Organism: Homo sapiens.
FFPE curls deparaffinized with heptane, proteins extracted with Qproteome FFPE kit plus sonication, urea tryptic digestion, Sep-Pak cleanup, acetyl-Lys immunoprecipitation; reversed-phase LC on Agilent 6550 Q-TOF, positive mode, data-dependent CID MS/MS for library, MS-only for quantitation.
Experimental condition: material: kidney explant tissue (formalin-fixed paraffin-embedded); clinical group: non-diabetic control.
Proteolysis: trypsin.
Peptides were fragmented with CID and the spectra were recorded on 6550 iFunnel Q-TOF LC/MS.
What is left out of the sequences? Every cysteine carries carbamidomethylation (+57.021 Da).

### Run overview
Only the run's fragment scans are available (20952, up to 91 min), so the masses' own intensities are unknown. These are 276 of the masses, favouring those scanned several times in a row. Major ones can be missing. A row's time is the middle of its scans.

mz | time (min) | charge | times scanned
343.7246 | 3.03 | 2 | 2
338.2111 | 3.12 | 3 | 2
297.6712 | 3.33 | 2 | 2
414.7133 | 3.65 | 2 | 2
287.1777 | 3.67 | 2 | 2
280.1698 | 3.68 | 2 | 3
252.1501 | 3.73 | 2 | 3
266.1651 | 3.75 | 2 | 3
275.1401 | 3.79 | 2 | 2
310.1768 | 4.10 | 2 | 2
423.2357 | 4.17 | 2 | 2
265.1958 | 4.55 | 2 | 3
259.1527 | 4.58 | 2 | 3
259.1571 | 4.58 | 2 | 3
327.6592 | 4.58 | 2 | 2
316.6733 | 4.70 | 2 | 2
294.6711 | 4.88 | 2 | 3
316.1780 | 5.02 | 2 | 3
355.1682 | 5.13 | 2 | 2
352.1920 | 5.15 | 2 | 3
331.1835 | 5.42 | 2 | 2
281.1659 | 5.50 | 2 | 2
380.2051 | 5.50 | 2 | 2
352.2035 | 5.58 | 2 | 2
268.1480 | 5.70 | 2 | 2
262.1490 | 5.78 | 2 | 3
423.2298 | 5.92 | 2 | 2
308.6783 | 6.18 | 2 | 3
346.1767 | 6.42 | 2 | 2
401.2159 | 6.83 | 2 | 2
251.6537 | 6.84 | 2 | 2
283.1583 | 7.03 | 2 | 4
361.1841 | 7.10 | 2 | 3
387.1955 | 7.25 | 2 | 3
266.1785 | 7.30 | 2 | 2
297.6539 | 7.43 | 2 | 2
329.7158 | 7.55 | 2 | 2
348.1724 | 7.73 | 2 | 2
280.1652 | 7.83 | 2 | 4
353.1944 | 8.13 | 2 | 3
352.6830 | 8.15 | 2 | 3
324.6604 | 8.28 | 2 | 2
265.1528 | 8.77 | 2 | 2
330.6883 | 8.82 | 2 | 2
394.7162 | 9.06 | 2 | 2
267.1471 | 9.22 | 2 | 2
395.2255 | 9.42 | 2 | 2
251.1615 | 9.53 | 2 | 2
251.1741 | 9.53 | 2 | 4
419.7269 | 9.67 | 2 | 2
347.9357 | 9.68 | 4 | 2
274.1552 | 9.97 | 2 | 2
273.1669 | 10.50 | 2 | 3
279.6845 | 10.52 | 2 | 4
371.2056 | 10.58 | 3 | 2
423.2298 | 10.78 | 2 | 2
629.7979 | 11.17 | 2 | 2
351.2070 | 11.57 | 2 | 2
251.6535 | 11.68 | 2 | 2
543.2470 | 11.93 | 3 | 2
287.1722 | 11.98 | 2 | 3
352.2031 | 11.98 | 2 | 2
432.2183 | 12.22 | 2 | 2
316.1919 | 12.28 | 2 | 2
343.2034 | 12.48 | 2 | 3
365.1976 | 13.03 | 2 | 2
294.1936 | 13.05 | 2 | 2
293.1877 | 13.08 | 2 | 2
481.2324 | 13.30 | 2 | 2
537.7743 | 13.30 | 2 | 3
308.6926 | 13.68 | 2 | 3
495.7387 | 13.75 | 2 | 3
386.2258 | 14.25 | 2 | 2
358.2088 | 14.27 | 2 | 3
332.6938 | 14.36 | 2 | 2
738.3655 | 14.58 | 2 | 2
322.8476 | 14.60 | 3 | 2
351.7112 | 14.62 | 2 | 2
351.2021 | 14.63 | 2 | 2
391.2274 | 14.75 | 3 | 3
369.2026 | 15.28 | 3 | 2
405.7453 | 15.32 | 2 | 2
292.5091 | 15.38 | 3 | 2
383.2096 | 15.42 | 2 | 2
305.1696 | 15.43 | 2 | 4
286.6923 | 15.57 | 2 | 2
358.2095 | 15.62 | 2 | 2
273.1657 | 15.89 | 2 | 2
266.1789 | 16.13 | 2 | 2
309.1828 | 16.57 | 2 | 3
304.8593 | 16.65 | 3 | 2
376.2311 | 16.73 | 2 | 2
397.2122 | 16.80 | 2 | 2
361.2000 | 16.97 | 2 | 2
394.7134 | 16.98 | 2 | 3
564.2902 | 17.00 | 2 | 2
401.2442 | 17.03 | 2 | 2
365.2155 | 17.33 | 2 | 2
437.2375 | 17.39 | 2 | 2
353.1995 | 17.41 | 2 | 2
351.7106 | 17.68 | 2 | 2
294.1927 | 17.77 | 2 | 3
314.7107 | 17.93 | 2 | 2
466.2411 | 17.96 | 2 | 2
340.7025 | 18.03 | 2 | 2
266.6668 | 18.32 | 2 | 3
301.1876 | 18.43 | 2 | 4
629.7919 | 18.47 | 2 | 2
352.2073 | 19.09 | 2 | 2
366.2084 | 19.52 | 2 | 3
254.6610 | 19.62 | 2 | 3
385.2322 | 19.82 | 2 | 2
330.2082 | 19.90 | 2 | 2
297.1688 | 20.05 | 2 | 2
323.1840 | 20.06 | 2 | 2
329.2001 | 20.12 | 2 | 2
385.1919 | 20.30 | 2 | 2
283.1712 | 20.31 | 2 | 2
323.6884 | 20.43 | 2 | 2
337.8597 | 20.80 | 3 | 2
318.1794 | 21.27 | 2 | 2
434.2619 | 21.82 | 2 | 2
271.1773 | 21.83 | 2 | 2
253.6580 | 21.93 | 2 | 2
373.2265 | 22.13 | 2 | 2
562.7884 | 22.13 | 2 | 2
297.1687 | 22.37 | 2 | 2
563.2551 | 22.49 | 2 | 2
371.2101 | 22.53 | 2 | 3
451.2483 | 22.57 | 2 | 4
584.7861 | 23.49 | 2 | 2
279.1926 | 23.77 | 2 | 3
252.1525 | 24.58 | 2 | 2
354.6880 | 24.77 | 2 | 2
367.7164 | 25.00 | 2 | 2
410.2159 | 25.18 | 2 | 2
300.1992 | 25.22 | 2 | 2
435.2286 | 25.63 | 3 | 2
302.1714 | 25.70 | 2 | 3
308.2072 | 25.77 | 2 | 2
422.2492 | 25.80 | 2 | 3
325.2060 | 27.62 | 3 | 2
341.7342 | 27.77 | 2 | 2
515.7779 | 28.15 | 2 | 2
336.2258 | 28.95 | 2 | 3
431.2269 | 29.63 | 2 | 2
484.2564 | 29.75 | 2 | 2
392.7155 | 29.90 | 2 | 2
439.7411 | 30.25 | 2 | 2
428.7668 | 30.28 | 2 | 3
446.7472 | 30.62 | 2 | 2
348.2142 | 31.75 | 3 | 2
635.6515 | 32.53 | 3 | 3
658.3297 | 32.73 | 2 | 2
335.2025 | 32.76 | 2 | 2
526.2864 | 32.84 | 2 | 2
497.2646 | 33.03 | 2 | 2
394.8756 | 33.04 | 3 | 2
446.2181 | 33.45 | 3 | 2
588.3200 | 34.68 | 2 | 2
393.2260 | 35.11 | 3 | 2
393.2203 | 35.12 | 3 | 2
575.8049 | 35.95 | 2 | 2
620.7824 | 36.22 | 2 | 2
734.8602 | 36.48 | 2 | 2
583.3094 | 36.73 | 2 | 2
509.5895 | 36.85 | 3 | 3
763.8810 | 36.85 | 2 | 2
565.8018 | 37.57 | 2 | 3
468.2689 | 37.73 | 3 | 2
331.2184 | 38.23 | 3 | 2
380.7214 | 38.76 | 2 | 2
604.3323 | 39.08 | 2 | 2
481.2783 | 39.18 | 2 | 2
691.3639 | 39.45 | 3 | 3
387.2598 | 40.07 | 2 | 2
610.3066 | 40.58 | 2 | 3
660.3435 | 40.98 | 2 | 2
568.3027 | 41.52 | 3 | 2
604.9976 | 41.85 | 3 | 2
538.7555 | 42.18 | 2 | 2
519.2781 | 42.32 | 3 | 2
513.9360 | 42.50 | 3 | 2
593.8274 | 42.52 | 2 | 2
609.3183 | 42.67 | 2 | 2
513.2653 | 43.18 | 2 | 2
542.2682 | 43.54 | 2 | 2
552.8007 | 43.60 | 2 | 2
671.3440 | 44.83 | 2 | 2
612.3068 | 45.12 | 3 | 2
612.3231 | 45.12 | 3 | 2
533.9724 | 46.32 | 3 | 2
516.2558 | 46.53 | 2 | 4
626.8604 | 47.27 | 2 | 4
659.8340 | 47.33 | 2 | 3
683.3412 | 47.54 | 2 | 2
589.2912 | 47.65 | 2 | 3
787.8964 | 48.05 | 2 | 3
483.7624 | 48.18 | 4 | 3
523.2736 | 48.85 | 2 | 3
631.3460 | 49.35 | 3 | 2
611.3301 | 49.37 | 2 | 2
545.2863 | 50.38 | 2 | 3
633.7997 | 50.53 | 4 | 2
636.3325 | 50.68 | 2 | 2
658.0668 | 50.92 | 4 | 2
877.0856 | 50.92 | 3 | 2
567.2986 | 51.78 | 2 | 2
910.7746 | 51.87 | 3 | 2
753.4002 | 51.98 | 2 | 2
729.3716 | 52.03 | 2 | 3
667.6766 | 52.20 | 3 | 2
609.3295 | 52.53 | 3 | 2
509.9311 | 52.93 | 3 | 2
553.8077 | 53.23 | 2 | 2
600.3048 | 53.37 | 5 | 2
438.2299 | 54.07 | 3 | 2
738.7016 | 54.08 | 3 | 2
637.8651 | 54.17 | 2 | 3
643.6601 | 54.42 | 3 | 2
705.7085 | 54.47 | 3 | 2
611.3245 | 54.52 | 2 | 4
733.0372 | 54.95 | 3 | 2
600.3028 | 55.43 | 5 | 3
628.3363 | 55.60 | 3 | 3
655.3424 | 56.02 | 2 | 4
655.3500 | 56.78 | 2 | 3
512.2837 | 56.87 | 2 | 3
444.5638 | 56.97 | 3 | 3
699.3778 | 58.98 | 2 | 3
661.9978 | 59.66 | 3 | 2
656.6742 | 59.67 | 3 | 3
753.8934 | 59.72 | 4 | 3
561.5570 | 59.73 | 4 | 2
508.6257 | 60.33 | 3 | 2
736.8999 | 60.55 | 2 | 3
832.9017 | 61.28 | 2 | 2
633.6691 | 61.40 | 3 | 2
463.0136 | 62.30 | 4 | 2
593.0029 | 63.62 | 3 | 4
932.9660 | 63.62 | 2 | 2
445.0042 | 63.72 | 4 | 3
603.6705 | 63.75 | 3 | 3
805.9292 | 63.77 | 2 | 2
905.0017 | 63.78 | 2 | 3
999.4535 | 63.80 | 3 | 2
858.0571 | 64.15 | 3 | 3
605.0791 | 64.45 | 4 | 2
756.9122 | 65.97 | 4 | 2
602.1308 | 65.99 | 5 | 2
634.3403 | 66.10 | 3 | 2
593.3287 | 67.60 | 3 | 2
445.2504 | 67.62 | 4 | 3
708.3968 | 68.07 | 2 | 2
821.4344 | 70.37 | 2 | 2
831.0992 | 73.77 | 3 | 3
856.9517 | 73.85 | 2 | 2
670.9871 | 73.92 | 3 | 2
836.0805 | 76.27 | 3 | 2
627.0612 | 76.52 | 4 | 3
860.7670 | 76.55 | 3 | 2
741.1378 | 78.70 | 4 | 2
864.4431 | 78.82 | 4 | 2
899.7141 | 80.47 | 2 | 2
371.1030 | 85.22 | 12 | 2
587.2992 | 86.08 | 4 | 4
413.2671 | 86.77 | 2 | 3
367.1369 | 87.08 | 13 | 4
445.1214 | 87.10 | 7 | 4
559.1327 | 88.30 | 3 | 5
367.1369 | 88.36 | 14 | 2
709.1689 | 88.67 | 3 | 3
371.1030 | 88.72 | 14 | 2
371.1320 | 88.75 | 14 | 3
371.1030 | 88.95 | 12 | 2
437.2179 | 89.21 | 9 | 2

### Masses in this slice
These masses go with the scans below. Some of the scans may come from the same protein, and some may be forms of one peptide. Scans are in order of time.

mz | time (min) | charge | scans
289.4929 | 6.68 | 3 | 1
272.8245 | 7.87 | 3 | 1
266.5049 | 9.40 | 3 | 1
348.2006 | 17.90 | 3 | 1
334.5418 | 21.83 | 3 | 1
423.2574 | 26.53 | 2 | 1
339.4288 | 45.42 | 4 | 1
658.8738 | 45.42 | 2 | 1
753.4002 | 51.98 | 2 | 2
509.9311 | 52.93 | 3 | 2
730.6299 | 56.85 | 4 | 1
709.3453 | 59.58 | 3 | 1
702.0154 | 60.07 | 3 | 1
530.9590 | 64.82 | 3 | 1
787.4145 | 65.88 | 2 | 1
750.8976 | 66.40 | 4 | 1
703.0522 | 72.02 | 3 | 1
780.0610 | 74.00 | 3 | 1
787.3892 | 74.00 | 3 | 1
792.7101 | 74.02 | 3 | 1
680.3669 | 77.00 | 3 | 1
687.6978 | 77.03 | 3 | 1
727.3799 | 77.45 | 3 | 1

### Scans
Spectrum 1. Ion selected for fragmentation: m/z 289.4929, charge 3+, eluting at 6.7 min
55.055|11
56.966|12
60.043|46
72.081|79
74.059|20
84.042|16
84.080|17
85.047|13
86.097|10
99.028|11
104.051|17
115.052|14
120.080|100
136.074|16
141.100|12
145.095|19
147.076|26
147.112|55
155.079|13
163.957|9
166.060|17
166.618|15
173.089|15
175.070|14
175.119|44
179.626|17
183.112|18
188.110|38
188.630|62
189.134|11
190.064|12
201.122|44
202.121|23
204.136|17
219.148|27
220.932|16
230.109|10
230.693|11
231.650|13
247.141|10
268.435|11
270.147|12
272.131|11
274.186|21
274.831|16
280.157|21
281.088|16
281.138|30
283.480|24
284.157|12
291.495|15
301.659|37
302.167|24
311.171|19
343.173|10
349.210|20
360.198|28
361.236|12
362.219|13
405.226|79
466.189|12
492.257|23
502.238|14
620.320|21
Plausible peptides:
1. FVEDTKK (confidence 0.80)
From: Carbonyl reductase [NADPH] 1 (CBR1, P16152), if the peptide is right
Fragment assignments:
  72.081 immonium V
  74.059 y1(2+)
  84.080 immonium K-NH3
  120.080 immonium F
  147.112 y1
  179.626 y3-H2O(2+)
  188.630 y3(2+)
  219.148 a2
  247.141 b2
  301.659 y5-H2O(2+)
  360.198 y6(2+)
  620.320 y5

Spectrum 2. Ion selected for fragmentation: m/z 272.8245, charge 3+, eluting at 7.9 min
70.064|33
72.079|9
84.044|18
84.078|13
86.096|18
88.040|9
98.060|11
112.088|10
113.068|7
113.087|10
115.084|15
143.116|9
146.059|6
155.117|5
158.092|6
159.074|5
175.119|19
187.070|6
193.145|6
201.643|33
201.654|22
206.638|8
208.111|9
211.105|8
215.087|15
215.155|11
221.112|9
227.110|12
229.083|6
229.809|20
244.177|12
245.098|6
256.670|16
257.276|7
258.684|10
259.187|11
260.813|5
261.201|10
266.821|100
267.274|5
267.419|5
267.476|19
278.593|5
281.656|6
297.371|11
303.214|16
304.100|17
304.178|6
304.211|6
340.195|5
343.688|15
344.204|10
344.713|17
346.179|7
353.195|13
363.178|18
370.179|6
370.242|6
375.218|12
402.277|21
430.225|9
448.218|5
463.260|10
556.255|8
Plausible peptides:
1. EGDIVKR (confidence 0.75)
From: ATP synthase F(1) complex subunit alpha, mitochondrial (ATP5F1A, P25705), if the peptide is right
Fragment assignments:
  72.079 immonium V
  84.044 immonium E-H2O
  86.096 immonium L/I
  88.040 immonium D
  158.092 y1-NH3
  159.074 a2
  175.119 y1
  187.070 b2
  201.643 y3(2+)
  229.809 y6(3+)
  266.821 prec-H2O(3+)
  303.214 y2
  402.277 y3

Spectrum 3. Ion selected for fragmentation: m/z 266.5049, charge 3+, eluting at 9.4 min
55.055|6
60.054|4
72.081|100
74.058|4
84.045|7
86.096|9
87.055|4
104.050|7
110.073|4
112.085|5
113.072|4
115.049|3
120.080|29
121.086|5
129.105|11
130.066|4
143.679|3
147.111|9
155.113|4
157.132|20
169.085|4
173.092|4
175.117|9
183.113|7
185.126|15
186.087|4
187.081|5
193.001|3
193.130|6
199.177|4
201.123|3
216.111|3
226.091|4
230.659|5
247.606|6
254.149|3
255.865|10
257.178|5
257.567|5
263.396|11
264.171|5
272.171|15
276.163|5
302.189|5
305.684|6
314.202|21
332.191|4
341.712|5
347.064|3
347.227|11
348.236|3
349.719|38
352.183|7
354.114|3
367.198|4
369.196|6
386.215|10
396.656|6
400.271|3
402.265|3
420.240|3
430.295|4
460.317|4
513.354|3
Plausible peptides:
1. VANLKPR (confidence 0.98)
From: Angiotensin-converting enzyme 2 (ACE2, Q9BYF1)
Fragment assignments:
  72.081 immonium V
  86.096 immonium L/I
  87.055 immonium N
  175.117 y1
  257.178 y4(2+)
  272.171 y2
  305.684 y5-NH3(2+)
  314.202 y5(2+)
  349.719 y6(2+)
  400.271 y3
  513.354 y4

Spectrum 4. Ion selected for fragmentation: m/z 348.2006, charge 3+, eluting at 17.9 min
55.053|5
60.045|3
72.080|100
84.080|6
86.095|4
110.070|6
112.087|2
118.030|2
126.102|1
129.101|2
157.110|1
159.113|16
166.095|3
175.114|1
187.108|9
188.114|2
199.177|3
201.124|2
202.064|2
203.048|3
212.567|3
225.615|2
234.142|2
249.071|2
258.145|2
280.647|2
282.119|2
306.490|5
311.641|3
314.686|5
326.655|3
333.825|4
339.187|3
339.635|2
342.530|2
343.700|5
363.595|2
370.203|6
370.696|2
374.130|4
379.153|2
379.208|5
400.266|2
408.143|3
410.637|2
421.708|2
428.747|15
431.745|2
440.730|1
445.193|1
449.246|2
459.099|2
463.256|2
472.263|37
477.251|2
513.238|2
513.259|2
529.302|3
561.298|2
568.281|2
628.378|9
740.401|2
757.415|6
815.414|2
Plausible peptides:
1. VSVEVEKPR (confidence 0.99)
From: Ketohexokinase (KHK, P50053)
Fragment assignments:
  60.045 immonium S
  72.080 immonium V
  84.080 immonium K-NH3
  112.087 immonium R-NH3
  159.113 a2
  187.108 b2
  258.145 int. EK
  314.686 y5(2+)
  342.530 prec-NH3(3+)
  370.203 y6-H2O(2+)
  370.696 y6-NH3(2+)
  379.208 y6(2+)
  400.266 y3
  428.747 y7(2+)
  463.256 y8-H2O(2+)
  472.263 y8(2+)
  529.302 y4
  628.378 y5
  740.401 y6-NH3
  757.415 y6

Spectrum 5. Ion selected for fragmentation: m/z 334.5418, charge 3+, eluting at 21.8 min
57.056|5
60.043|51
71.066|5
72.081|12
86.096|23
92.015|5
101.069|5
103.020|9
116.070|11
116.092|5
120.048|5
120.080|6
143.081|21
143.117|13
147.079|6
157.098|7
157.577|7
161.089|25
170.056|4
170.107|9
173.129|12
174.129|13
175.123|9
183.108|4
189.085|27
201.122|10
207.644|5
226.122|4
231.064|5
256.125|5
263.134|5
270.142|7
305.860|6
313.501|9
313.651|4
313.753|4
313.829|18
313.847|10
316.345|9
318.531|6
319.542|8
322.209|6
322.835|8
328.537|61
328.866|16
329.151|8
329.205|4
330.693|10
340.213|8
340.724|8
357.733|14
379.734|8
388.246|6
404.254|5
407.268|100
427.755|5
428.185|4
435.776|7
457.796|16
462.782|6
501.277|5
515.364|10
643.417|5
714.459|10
Plausible peptides:
1. STVAQLVKR (confidence 0.99)
From: ATP synthase F(1) complex subunit alpha, mitochondrial (ATP5F1A, P25705)
Fragment assignments:
  60.043 a1
  72.081 immonium V
  86.096 immonium L/I
  101.069 immonium Q
  161.089 a2
  173.129 int. TV-CO
  189.085 b2
  201.122 int. TV
  270.142 b3-H2O
  328.537 prec-H2O(3+)
  328.866 prec-NH3(3+)
  357.733 y6(2+)
  407.268 y7(2+)
  457.796 y8(2+)
  515.364 y4
  643.417 y5
  714.459 y6

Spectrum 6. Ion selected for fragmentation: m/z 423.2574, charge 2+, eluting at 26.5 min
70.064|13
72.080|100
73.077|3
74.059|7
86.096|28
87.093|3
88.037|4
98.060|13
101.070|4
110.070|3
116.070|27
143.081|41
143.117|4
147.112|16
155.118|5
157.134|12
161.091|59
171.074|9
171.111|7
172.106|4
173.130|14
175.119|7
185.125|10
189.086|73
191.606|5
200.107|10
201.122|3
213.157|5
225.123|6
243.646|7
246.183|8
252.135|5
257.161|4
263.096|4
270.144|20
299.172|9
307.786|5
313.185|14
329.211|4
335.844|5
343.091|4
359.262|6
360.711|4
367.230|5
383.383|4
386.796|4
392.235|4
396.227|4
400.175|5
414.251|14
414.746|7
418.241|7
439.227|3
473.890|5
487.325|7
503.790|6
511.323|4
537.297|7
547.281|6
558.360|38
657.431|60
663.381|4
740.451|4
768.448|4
Relative to scan 5, the neutral mass is about 156.10 Da lighter. The peaks in common include that scan's b2. Moved by the same mass: that scan's y4 to 359.262 (y3 here), y5 to 487.325 (y4 here), y6 to 558.360 (y5 here).
Plausible peptides:
1. STVAQLVK (confidence 0.99)
From: ATP synthase F(1) complex subunit alpha, mitochondrial (ATP5F1A, P25705)
Fragment assignments:
  72.080 immonium V
  74.059 immonium T
  86.096 immonium L/I
  101.070 immonium Q
  143.117 int. VA-CO
  147.112 y1
  161.091 a2
  171.074 b2-H2O
  171.111 int. VA
  173.130 int. TV-CO
  189.086 b2
  201.122 int. TV
  213.157 int. LV
  246.183 y2
  270.144 b3-H2O
  299.172 int. VAQ
  313.185 int. AQL
  359.262 y3
  414.251 prec-H2O(2+)
  414.746 prec-NH3(2+)
  487.325 y4
  558.360 y5
  657.431 y6

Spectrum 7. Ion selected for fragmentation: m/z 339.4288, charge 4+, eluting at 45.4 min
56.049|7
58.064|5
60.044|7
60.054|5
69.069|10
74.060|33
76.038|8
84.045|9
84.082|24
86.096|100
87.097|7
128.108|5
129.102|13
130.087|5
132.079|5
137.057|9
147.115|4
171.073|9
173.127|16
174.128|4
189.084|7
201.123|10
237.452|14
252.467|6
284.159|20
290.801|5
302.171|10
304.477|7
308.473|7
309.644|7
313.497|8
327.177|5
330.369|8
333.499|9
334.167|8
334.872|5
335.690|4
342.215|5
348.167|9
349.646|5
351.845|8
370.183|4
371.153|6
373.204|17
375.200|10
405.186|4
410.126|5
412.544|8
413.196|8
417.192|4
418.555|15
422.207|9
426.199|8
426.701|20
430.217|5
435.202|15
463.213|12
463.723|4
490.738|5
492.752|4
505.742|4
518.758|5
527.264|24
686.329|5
Plausible peptides: no peptide assigned

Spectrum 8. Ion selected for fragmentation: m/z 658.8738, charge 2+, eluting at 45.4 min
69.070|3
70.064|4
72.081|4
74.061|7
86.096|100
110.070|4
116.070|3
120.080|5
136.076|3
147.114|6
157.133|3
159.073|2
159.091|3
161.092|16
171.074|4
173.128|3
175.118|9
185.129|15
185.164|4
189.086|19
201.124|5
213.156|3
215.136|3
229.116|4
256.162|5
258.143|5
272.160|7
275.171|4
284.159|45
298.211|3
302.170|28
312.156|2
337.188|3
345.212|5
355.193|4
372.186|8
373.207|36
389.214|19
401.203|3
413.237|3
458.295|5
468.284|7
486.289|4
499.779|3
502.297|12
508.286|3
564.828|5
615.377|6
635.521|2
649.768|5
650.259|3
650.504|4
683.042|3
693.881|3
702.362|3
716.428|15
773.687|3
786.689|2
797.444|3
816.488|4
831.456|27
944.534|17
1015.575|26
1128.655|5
Plausible peptides:
1. TSIAIDTIINQK (confidence 0.99)
From: ATP synthase F(1) complex subunit alpha, mitochondrial (ATP5F1A, P25705)
Fragment assignments:
  74.061 a1
  86.096 immonium L/I
  147.114 y1
  157.133 int. IA-CO
  161.092 a2
  171.074 b2-H2O
  173.128 int. SI-CO
  185.129 int. IA
  189.086 b2
  201.124 int. SI
  215.136 int. TI
  229.116 int. ID
  258.143 y2-NH3
  272.160 int. SIA
  275.171 y2
  284.159 b3-H2O
  298.211 int. IAI
  302.170 b3
  345.212 a4
  355.193 b4-H2O
  372.186 y3-NH3
  373.207 b4
  389.214 y3
  401.203 int. AIDT
  413.237 int. IAID
  458.295 a5
  468.284 b5-H2O
  486.289 b5
  499.779 y9-NH3(2+)
  502.297 y4
  508.286 y9(2+)
  564.828 y10(2+)
  615.377 y5
  702.362 b7
  716.428 y6
  797.444 b8-H2O
  831.456 y7
  944.534 y8
  1015.575 y9
  1128.655 y10

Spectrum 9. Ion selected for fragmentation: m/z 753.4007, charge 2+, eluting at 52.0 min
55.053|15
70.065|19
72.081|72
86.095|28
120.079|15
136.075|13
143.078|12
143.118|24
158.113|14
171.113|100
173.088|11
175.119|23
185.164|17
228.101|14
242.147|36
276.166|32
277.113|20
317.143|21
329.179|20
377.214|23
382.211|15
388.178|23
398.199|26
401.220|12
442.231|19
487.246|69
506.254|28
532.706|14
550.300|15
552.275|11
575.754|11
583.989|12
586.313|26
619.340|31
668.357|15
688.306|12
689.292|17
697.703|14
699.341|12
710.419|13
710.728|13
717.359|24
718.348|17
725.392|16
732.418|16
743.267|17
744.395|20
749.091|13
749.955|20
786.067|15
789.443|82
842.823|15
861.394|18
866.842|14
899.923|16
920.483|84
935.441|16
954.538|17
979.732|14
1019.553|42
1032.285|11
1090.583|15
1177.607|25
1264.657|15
Plausible peptides:
1. VAASSAVMGLIETTR (confidence 0.99)
From: Enoyl-CoA hydratase domain-containing protein 2, mitochondrial (ECHDC2, Q86YB7)
Fragment assignments:
  72.081 immonium V
  86.095 immonium L/I
  143.118 a2
  171.113 b2
  175.119 y1
  242.147 b3
  276.166 y2
  317.143 int. AASS
  329.179 b4
  377.214 y3
  398.199 b5-H2O
  401.220 int. VMGL
  487.246 b6
  506.254 y4
  586.313 b7
  619.340 y5
  668.357 y13(2+)
  699.341 b8-H2O
  717.359 b8
  732.418 y6
  744.395 prec-H2O(2+)
  789.443 y7
  920.483 y8
  1019.553 y9
  1090.583 y10
  1177.607 y11
  1264.657 y12

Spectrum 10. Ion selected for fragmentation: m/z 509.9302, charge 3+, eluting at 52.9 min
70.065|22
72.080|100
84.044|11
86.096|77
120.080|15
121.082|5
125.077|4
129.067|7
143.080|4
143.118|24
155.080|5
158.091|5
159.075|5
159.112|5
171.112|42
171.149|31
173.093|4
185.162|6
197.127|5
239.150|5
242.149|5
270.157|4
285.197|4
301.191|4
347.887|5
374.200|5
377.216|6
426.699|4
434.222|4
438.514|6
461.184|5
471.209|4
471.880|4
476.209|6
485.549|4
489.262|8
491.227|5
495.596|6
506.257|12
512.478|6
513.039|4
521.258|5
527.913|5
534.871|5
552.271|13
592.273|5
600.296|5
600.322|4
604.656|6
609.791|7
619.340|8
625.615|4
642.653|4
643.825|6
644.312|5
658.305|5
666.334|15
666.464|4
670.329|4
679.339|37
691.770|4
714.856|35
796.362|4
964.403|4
Plausible peptides: unassigned

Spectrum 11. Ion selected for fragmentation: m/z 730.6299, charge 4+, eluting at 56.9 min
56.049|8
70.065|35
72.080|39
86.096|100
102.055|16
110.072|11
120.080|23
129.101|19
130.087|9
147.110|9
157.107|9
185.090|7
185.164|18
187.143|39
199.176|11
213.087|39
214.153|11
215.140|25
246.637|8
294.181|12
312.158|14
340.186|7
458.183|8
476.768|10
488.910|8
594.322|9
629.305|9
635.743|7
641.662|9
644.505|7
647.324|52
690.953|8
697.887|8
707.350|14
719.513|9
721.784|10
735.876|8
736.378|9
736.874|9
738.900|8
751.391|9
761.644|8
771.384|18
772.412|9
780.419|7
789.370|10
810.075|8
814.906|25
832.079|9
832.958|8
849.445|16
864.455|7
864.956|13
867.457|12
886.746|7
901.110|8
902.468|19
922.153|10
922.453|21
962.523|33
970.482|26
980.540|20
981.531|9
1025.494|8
Plausible peptides:
1. TIVLHDTSLPDVSATDFEKVDLTQFK (confidence 0.90)
From: Ketohexokinase (KHK, P50053)
Fragment assignments:
  70.065 immonium P
  72.080 immonium V
  86.096 immonium L/I
  102.055 immonium E
  110.072 immonium H
  120.080 immonium F
  129.101 y1-H2O
  130.087 y1-NH3
  185.090 int. PD-CO
  187.143 a2
  213.087 int. PD
  215.140 b2
  294.181 y2
  340.186 b6(2+)
  647.324 y17(3+)
  735.876 y12(2+)
  736.378 y12(2+) isotope
  736.874 y12(2+) 2nd isotope
  751.391 y6
  771.384 y13(2+)
  780.419 b7
  814.906 y14(2+)
  849.445 b8-H2O
  864.455 y15(2+)
  864.956 y15(2+) isotope
  867.457 b8
  902.468 y24(3+)
  962.523 b9-H2O
  970.482 y17(2+)
  980.540 b9

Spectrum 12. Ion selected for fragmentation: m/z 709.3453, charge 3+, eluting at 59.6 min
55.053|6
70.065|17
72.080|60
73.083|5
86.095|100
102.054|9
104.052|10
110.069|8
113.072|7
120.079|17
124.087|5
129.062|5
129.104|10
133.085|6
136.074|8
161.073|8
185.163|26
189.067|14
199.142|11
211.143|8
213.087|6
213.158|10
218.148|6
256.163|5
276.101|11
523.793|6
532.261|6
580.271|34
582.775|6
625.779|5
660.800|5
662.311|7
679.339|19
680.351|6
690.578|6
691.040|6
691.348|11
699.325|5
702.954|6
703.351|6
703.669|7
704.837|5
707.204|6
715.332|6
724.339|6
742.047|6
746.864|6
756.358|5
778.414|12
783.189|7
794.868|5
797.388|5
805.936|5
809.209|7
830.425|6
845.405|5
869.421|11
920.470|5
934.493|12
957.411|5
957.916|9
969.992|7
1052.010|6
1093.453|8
Plausible peptides:
1. GMSLNLEPDNVGVVVFGNDK, carrying a sodium ion in place of a proton (+21.982 Da) at an undetermined site (confidence 0.40)
From: ATP synthase F(1) complex subunit alpha, mitochondrial (ATP5F1A, P25705), if the peptide is right
Fragment assignments:
  70.065 immonium P
  72.080 immonium V
  73.083 immonium V isotope
  86.095 immonium L/I
  104.052 immonium M
  120.079 immonium F
  161.073 a2
  189.067 b2
  199.142 int. VV
  213.087 int. PD
  256.163 int. VGV
  276.101 b3
  580.271 y5
  662.311 y6-NH3
  679.339 y6
  680.351 y13(2+)
  703.351 prec-H2O(3+)
  703.669 prec-NH3(3+)
  746.864 y14-H2O(2+)
  778.414 y7
  869.421 y16(2+)
  934.493 y9
  1093.453 b10

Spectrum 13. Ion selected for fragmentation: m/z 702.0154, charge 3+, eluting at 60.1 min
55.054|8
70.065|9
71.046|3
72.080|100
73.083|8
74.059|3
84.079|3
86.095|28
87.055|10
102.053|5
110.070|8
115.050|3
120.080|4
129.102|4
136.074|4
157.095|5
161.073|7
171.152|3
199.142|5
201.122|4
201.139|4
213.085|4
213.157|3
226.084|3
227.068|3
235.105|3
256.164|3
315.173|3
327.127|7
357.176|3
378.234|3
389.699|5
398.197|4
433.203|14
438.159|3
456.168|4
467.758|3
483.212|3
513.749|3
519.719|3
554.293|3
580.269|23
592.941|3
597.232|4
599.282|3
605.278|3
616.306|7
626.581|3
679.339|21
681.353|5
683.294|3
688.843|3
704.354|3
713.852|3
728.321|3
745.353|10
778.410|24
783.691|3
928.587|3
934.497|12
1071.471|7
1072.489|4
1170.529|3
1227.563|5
Plausible peptides:
1. GMSLNLEPDNVGVVVFGNDK (confidence 0.99)
From: ATP synthase F(1) complex subunit alpha, mitochondrial (ATP5F1A, P25705)
Fragment assignments:
  70.065 immonium P
  72.080 immonium V
  73.083 immonium V isotope
  74.059 y1(2+)
  84.079 immonium K-NH3
  86.095 immonium L/I
  87.055 immonium N
  102.053 immonium E
  120.080 immonium F
  129.102 y1-H2O
  157.095 int. VG
  161.073 a2
  199.142 int. VV
  201.122 int. SL
  213.085 int. PD
  256.164 int. VGV
  327.127 int. PDN
  357.176 int. NLE
  433.203 y4
  456.168 int. EPDN
  467.758 y9(2+)
  580.269 y5
  599.282 b6-NH3
  616.306 b6
  679.339 y6
  728.321 b7-NH3
  745.353 b7
  778.410 y7
  934.497 y9
  1071.471 b10
  1170.529 b11
  1227.563 b12

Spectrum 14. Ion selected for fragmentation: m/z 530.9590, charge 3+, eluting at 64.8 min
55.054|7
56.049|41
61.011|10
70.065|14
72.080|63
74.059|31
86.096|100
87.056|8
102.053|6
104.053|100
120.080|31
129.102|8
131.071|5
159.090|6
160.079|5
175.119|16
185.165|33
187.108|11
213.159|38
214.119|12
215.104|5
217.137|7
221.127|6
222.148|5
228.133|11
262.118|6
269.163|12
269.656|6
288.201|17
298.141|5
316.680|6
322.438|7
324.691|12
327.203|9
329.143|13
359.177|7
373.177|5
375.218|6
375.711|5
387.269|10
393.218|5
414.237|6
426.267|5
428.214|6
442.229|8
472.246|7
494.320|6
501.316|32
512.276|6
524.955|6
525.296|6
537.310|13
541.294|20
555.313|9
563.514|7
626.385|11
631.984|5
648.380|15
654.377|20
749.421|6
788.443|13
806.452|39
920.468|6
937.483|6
Plausible peptides:
1. VLDVNLMGTFNVIR (confidence 0.99)
From: 3-hydroxyacyl-CoA dehydrogenase type-2 (HSD17B10, Q99714)
Fragment assignments:
  72.080 immonium V
  74.059 immonium T
  86.096 immonium L/I
  87.056 immonium N
  104.053 immonium M
  120.080 immonium F
  175.119 y1
  185.165 a2
  213.159 b2
  214.119 int. VN
  228.133 int. NL
  262.118 int. FN
  288.201 y2
  324.691 y5(2+)
  327.203 int. VNL
  329.143 int. DVN
  375.218 y6(2+)
  387.269 y3
  442.229 int. LDVN
  501.316 y4
  524.955 prec-H2O(3+)
  541.294 b5
  626.385 a6
  648.380 y5
  654.377 b6
  749.421 y6
  788.443 y7-H2O
  806.452 y7
  920.468 y8-NH3
  937.483 y8

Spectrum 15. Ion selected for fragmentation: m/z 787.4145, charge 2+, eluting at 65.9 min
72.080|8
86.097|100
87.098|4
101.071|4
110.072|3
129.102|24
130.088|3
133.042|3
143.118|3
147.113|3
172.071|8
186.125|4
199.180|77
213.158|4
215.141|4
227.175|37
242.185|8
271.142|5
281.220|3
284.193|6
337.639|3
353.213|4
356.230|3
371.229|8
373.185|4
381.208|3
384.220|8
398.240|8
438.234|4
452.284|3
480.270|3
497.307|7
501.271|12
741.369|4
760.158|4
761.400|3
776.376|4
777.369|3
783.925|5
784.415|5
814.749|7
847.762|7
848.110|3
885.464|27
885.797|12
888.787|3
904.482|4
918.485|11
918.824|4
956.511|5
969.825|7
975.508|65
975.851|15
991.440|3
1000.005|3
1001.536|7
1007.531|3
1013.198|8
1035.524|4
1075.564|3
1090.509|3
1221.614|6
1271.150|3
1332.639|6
Plausible peptides: unidentified

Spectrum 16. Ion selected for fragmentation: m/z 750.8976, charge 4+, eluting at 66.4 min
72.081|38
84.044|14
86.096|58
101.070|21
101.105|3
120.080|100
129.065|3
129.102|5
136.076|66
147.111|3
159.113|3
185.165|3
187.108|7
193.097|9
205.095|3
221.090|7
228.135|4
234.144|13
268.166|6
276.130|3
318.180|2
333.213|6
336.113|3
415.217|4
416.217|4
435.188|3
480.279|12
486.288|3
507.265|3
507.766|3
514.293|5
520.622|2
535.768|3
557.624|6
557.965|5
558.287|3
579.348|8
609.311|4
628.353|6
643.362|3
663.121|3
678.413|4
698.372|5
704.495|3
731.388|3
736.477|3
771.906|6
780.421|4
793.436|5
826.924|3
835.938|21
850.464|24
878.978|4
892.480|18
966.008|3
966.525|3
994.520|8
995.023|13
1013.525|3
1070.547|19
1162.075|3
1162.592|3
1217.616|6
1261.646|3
Plausible peptides:
1. VSVEVEKPREELFQLFGYGDVVFVSK (confidence 0.99)
From: Ketohexokinase (KHK, P50053)
Fragment assignments:
  72.081 immonium V
  84.044 immonium E-H2O
  86.096 immonium L/I
  101.070 immonium Q
  120.080 immonium F
  129.102 y1-H2O
  136.076 immonium Y
  147.111 y1
  159.113 a2
  187.108 b2
  193.097 int. GY-CO
  205.095 int. FG
  221.090 int. GY
  234.144 y2
  268.166 b3-H2O
  318.180 int. LFG
  333.213 y3
  415.217 b4
  435.188 int. YGDV
  480.279 y4
  486.288 a5
  507.265 y9(2+)
  507.766 y9(2+) isotope
  514.293 b5
  557.624 b14(3+)
  579.348 y5
  609.311 y11(2+)
  678.413 y6
  698.372 b12(2+)
  771.906 b13(2+)
  793.436 y7
  826.924 b14-H2O(2+)
  835.938 b14(2+)
  850.464 y8
  892.480 b15(2+)
  966.008 b16(2+)
  994.520 b17(2+)
  995.023 b17(2+) isotope
  1013.525 y9
  1070.547 y10
  1162.075 b20(2+)
  1217.616 y11

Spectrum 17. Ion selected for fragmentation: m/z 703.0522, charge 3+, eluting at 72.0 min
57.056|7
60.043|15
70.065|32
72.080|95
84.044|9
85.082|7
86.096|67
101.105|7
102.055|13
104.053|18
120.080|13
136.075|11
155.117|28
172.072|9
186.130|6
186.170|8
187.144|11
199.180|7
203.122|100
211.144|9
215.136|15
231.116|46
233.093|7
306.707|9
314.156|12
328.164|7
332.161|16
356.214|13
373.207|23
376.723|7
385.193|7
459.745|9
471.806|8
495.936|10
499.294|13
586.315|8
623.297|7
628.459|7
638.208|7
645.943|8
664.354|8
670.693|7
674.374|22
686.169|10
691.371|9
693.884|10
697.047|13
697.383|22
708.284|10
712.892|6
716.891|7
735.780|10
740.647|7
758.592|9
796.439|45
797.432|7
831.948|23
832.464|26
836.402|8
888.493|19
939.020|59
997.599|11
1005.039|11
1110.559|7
Plausible peptides: unidentified

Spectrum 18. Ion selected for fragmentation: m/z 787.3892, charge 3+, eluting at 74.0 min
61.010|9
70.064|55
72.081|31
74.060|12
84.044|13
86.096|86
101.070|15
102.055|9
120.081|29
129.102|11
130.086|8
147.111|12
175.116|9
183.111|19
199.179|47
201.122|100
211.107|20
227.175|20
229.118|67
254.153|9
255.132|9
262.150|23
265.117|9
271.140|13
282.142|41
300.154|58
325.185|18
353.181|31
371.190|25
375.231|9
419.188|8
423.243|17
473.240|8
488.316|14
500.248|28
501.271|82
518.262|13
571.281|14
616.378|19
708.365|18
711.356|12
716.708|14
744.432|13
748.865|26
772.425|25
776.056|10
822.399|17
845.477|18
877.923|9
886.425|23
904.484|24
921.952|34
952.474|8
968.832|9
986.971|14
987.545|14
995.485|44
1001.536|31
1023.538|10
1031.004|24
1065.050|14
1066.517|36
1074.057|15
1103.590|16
Plausible peptides:
1. EVAAFAQFGSDLDAATQQLLSR with a sodium ion in place of a proton (+21.982 Da) (unlocalised) (confidence 0.90)
From: ATP synthase F(1) complex subunit alpha, mitochondrial (ATP5F1A, P25705)
Fragment assignments:
  72.081 immonium V
  74.060 immonium T
  84.044 immonium E-H2O
  86.096 immonium L/I
  101.070 immonium Q
  102.055 a1
  120.081 immonium F
  175.116 y1
  199.179 int. LL-CO
  201.122 a2
  211.107 b2-H2O
  227.175 int. LL
  229.118 b2
  262.150 y2
  282.142 b3-H2O
  300.154 b3
  353.181 b4-H2O
  371.190 b4
  375.231 y3
  423.243 y7(2+)
  488.316 y4
  500.248 b5-H2O
  518.262 b5
  571.281 b6-H2O
  616.378 y5
  711.356 y13-H2O(2+)
  744.432 y6
  748.865 y14(2+)
  822.399 y15(2+)
  845.477 y7
  877.923 y16-NH3(2+)
  886.425 y16(2+)
  921.952 y17(2+)
  986.971 y18-NH3(2+)
  987.545 y9
  995.485 y18(2+)
  1031.004 y19(2+)
  1066.517 y20(2+)

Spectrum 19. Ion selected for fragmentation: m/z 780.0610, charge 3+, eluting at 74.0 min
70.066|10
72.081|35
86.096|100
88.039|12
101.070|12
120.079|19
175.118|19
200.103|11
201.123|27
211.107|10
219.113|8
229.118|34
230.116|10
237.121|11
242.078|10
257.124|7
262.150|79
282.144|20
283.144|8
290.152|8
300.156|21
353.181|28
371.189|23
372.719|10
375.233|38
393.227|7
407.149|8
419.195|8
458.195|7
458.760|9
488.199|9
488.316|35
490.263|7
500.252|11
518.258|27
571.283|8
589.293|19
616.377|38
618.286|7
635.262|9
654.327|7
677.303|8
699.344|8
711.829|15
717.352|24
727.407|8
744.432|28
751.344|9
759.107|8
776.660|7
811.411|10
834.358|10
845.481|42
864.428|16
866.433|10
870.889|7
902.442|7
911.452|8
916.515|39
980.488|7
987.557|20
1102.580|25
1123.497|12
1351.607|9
Compared with scan 18, the neutral mass is about 21.98 Da lighter. Shared peaks include scan 18's y1, y2, y3, y4, y5, y6, y7 and y9. Shifted by that mass, divided by the ion's charge: scan 18's y15(2+) to 811.411.
Plausible peptides:
1. EVAAFAQFGSDLDAATQQLLSR (confidence 0.99)
From: ATP synthase F(1) complex subunit alpha, mitochondrial (ATP5F1A, P25705)
Fragment assignments:
  72.081 immonium V
  86.096 immonium L/I
  88.039 immonium D
  101.070 immonium Q
  120.079 immonium F
  175.118 y1
  200.103 int. AQ
  201.123 a2
  211.107 b2-H2O
  219.113 int. AF
  229.118 b2
  257.124 int. QQ
  262.150 y2
  282.144 b3-H2O
  300.156 b3
  353.181 b4-H2O
  371.189 b4
  372.719 y6(2+)
  375.233 y3
  458.760 y8(2+)
  488.316 y4
  490.263 a5
  500.252 b5-H2O
  518.258 b5
  571.283 b6-H2O
  589.293 b6
  616.377 y5
  699.344 b7-H2O
  717.352 b7
  727.407 y6-NH3
  744.432 y6
  811.411 y15(2+)
  845.481 y7
  864.428 b8
  866.433 y16-H2O(2+)
  902.442 y17-NH3(2+)
  916.515 y8
  987.557 y9
  1102.580 y10
  1123.497 b11
  1351.607 b13

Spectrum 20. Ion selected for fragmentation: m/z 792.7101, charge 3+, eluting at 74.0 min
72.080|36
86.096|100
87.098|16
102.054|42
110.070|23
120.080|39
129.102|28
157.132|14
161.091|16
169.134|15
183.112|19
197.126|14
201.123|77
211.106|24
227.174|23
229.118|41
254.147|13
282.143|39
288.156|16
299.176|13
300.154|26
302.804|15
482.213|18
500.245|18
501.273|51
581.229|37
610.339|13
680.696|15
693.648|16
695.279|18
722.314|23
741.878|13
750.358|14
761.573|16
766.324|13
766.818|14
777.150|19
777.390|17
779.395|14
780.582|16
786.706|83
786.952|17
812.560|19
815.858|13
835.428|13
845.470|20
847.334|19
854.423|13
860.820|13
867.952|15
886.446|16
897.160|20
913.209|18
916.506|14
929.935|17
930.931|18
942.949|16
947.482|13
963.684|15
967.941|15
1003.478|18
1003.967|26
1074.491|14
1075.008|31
Plausible peptides: not identified

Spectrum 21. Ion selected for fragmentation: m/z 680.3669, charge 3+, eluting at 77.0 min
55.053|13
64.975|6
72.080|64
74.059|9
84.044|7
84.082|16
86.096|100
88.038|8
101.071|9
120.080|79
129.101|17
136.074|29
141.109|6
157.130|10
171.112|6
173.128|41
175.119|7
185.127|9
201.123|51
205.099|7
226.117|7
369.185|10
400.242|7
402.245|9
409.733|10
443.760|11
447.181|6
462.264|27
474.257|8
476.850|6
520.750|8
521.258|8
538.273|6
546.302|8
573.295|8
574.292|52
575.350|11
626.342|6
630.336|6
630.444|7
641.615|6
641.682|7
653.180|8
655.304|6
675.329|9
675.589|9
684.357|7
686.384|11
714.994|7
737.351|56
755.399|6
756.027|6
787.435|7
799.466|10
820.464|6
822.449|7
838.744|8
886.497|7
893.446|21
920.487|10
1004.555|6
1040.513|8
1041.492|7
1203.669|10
Plausible peptides:
1. VTPQSLFILFGVYGDVQR (confidence 0.99)
From: Polypyrimidine tract-binding protein 1 (PTBP1, P26599)
Fragment assignments:
  72.080 immonium V
  74.059 immonium T
  84.044 immonium Q-NH3
  86.096 immonium L/I
  88.038 immonium D
  101.071 immonium Q
  120.080 immonium F
  136.074 immonium Y
  173.128 a2
  175.119 y1
  201.123 b2
  226.117 int. PQ
  369.185 y6(2+)
  402.245 y3
  574.292 y5
  626.342 b6
  686.384 int. PQSLFI
  737.351 y6
  755.399 b7-H2O
  886.497 b8
  893.446 y8
  1040.513 y9
  1203.669 b11

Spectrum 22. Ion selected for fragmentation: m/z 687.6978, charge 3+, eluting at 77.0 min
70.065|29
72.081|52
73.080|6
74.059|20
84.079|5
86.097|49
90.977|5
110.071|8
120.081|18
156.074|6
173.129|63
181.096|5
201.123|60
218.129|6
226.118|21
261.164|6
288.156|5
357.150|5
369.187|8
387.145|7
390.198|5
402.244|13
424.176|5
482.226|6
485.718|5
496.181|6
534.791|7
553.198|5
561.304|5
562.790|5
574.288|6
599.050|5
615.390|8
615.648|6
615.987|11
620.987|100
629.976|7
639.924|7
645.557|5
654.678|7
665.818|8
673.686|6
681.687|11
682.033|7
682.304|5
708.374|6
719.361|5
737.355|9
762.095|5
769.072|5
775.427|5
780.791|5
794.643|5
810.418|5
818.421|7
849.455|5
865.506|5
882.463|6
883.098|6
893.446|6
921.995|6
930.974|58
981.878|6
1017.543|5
Plausible peptides: unassigned

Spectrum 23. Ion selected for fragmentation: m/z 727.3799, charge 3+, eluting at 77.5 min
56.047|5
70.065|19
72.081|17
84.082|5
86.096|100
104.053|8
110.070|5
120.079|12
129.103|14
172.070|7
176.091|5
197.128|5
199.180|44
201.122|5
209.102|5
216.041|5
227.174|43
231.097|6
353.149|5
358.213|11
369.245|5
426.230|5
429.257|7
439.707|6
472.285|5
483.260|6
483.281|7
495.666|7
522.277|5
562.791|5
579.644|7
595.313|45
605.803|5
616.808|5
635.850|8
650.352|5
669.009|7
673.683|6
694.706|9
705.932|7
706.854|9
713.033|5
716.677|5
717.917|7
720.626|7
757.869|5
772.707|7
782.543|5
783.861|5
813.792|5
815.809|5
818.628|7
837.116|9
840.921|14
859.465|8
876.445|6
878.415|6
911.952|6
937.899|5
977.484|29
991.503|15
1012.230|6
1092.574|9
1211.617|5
Plausible peptides: unknown

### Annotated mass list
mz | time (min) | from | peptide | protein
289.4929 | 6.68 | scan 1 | FVEDTKK (uncertain) | CBR1, if the peptide is right
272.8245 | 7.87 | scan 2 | EGDIVKR (uncertain) | ATP5F1A, if the peptide is right
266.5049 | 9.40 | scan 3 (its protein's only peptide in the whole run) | VANLKPR | ACE2 (rests on one peptide)
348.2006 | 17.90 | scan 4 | VSVEVEKPR | KHK
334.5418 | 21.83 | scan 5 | STVAQLVKR | ATP5F1A
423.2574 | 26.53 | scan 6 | STVAQLVK | ATP5F1A
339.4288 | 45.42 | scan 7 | unknown | -
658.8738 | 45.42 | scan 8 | TSIAIDTIINQK | ATP5F1A
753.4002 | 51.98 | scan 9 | VAASSAVMGLIETTR | ECHDC2
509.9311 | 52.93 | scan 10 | unknown | -
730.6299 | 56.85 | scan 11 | TIVLHDTSLPDVSATDFEKVDLTQFK | KHK
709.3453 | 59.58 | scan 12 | GMSLNLEPDNVGVVVFGNDK with a sodium ion in place of a proton (+21.982 Da) (unlocalised) (only a guess) | ATP5F1A, if the peptide is right
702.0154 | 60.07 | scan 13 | GMSLNLEPDNVGVVVFGNDK | ATP5F1A
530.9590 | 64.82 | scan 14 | VLDVNLMGTFNVIR | HSD17B10
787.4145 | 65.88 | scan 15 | unknown | -
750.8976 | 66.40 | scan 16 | VSVEVEKPREELFQLFGYGDVVFVSK | KHK
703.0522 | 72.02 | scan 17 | unknown | -
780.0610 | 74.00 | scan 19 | EVAAFAQFGSDLDAATQQLLSR | ATP5F1A
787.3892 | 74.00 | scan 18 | EVAAFAQFGSDLDAATQQLLSR with a sodium ion in place of a proton (+21.982 Da); the site is not settled | ATP5F1A
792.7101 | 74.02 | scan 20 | unknown | -
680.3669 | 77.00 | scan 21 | VTPQSLFILFGVYGDVQR | PTBP1
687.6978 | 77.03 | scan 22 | unknown | -
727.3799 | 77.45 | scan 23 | unknown | -

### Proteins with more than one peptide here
- Scans 4, 11 and 16: 3 peptides of Ketohexokinase (KHK, P50053). These scans cover residues 109-134 and 168-193 of its 298 residues.
- Scans 5, 6, 8, 13, 18 and 19: 5 peptides of ATP synthase F(1) complex subunit alpha, mitochondrial (ATP5F1A, P25705). These scans cover residues 104-123, 219-230, 254-262 and 442-463 of its 553 residues. Scans 2 and 12 may belong here too.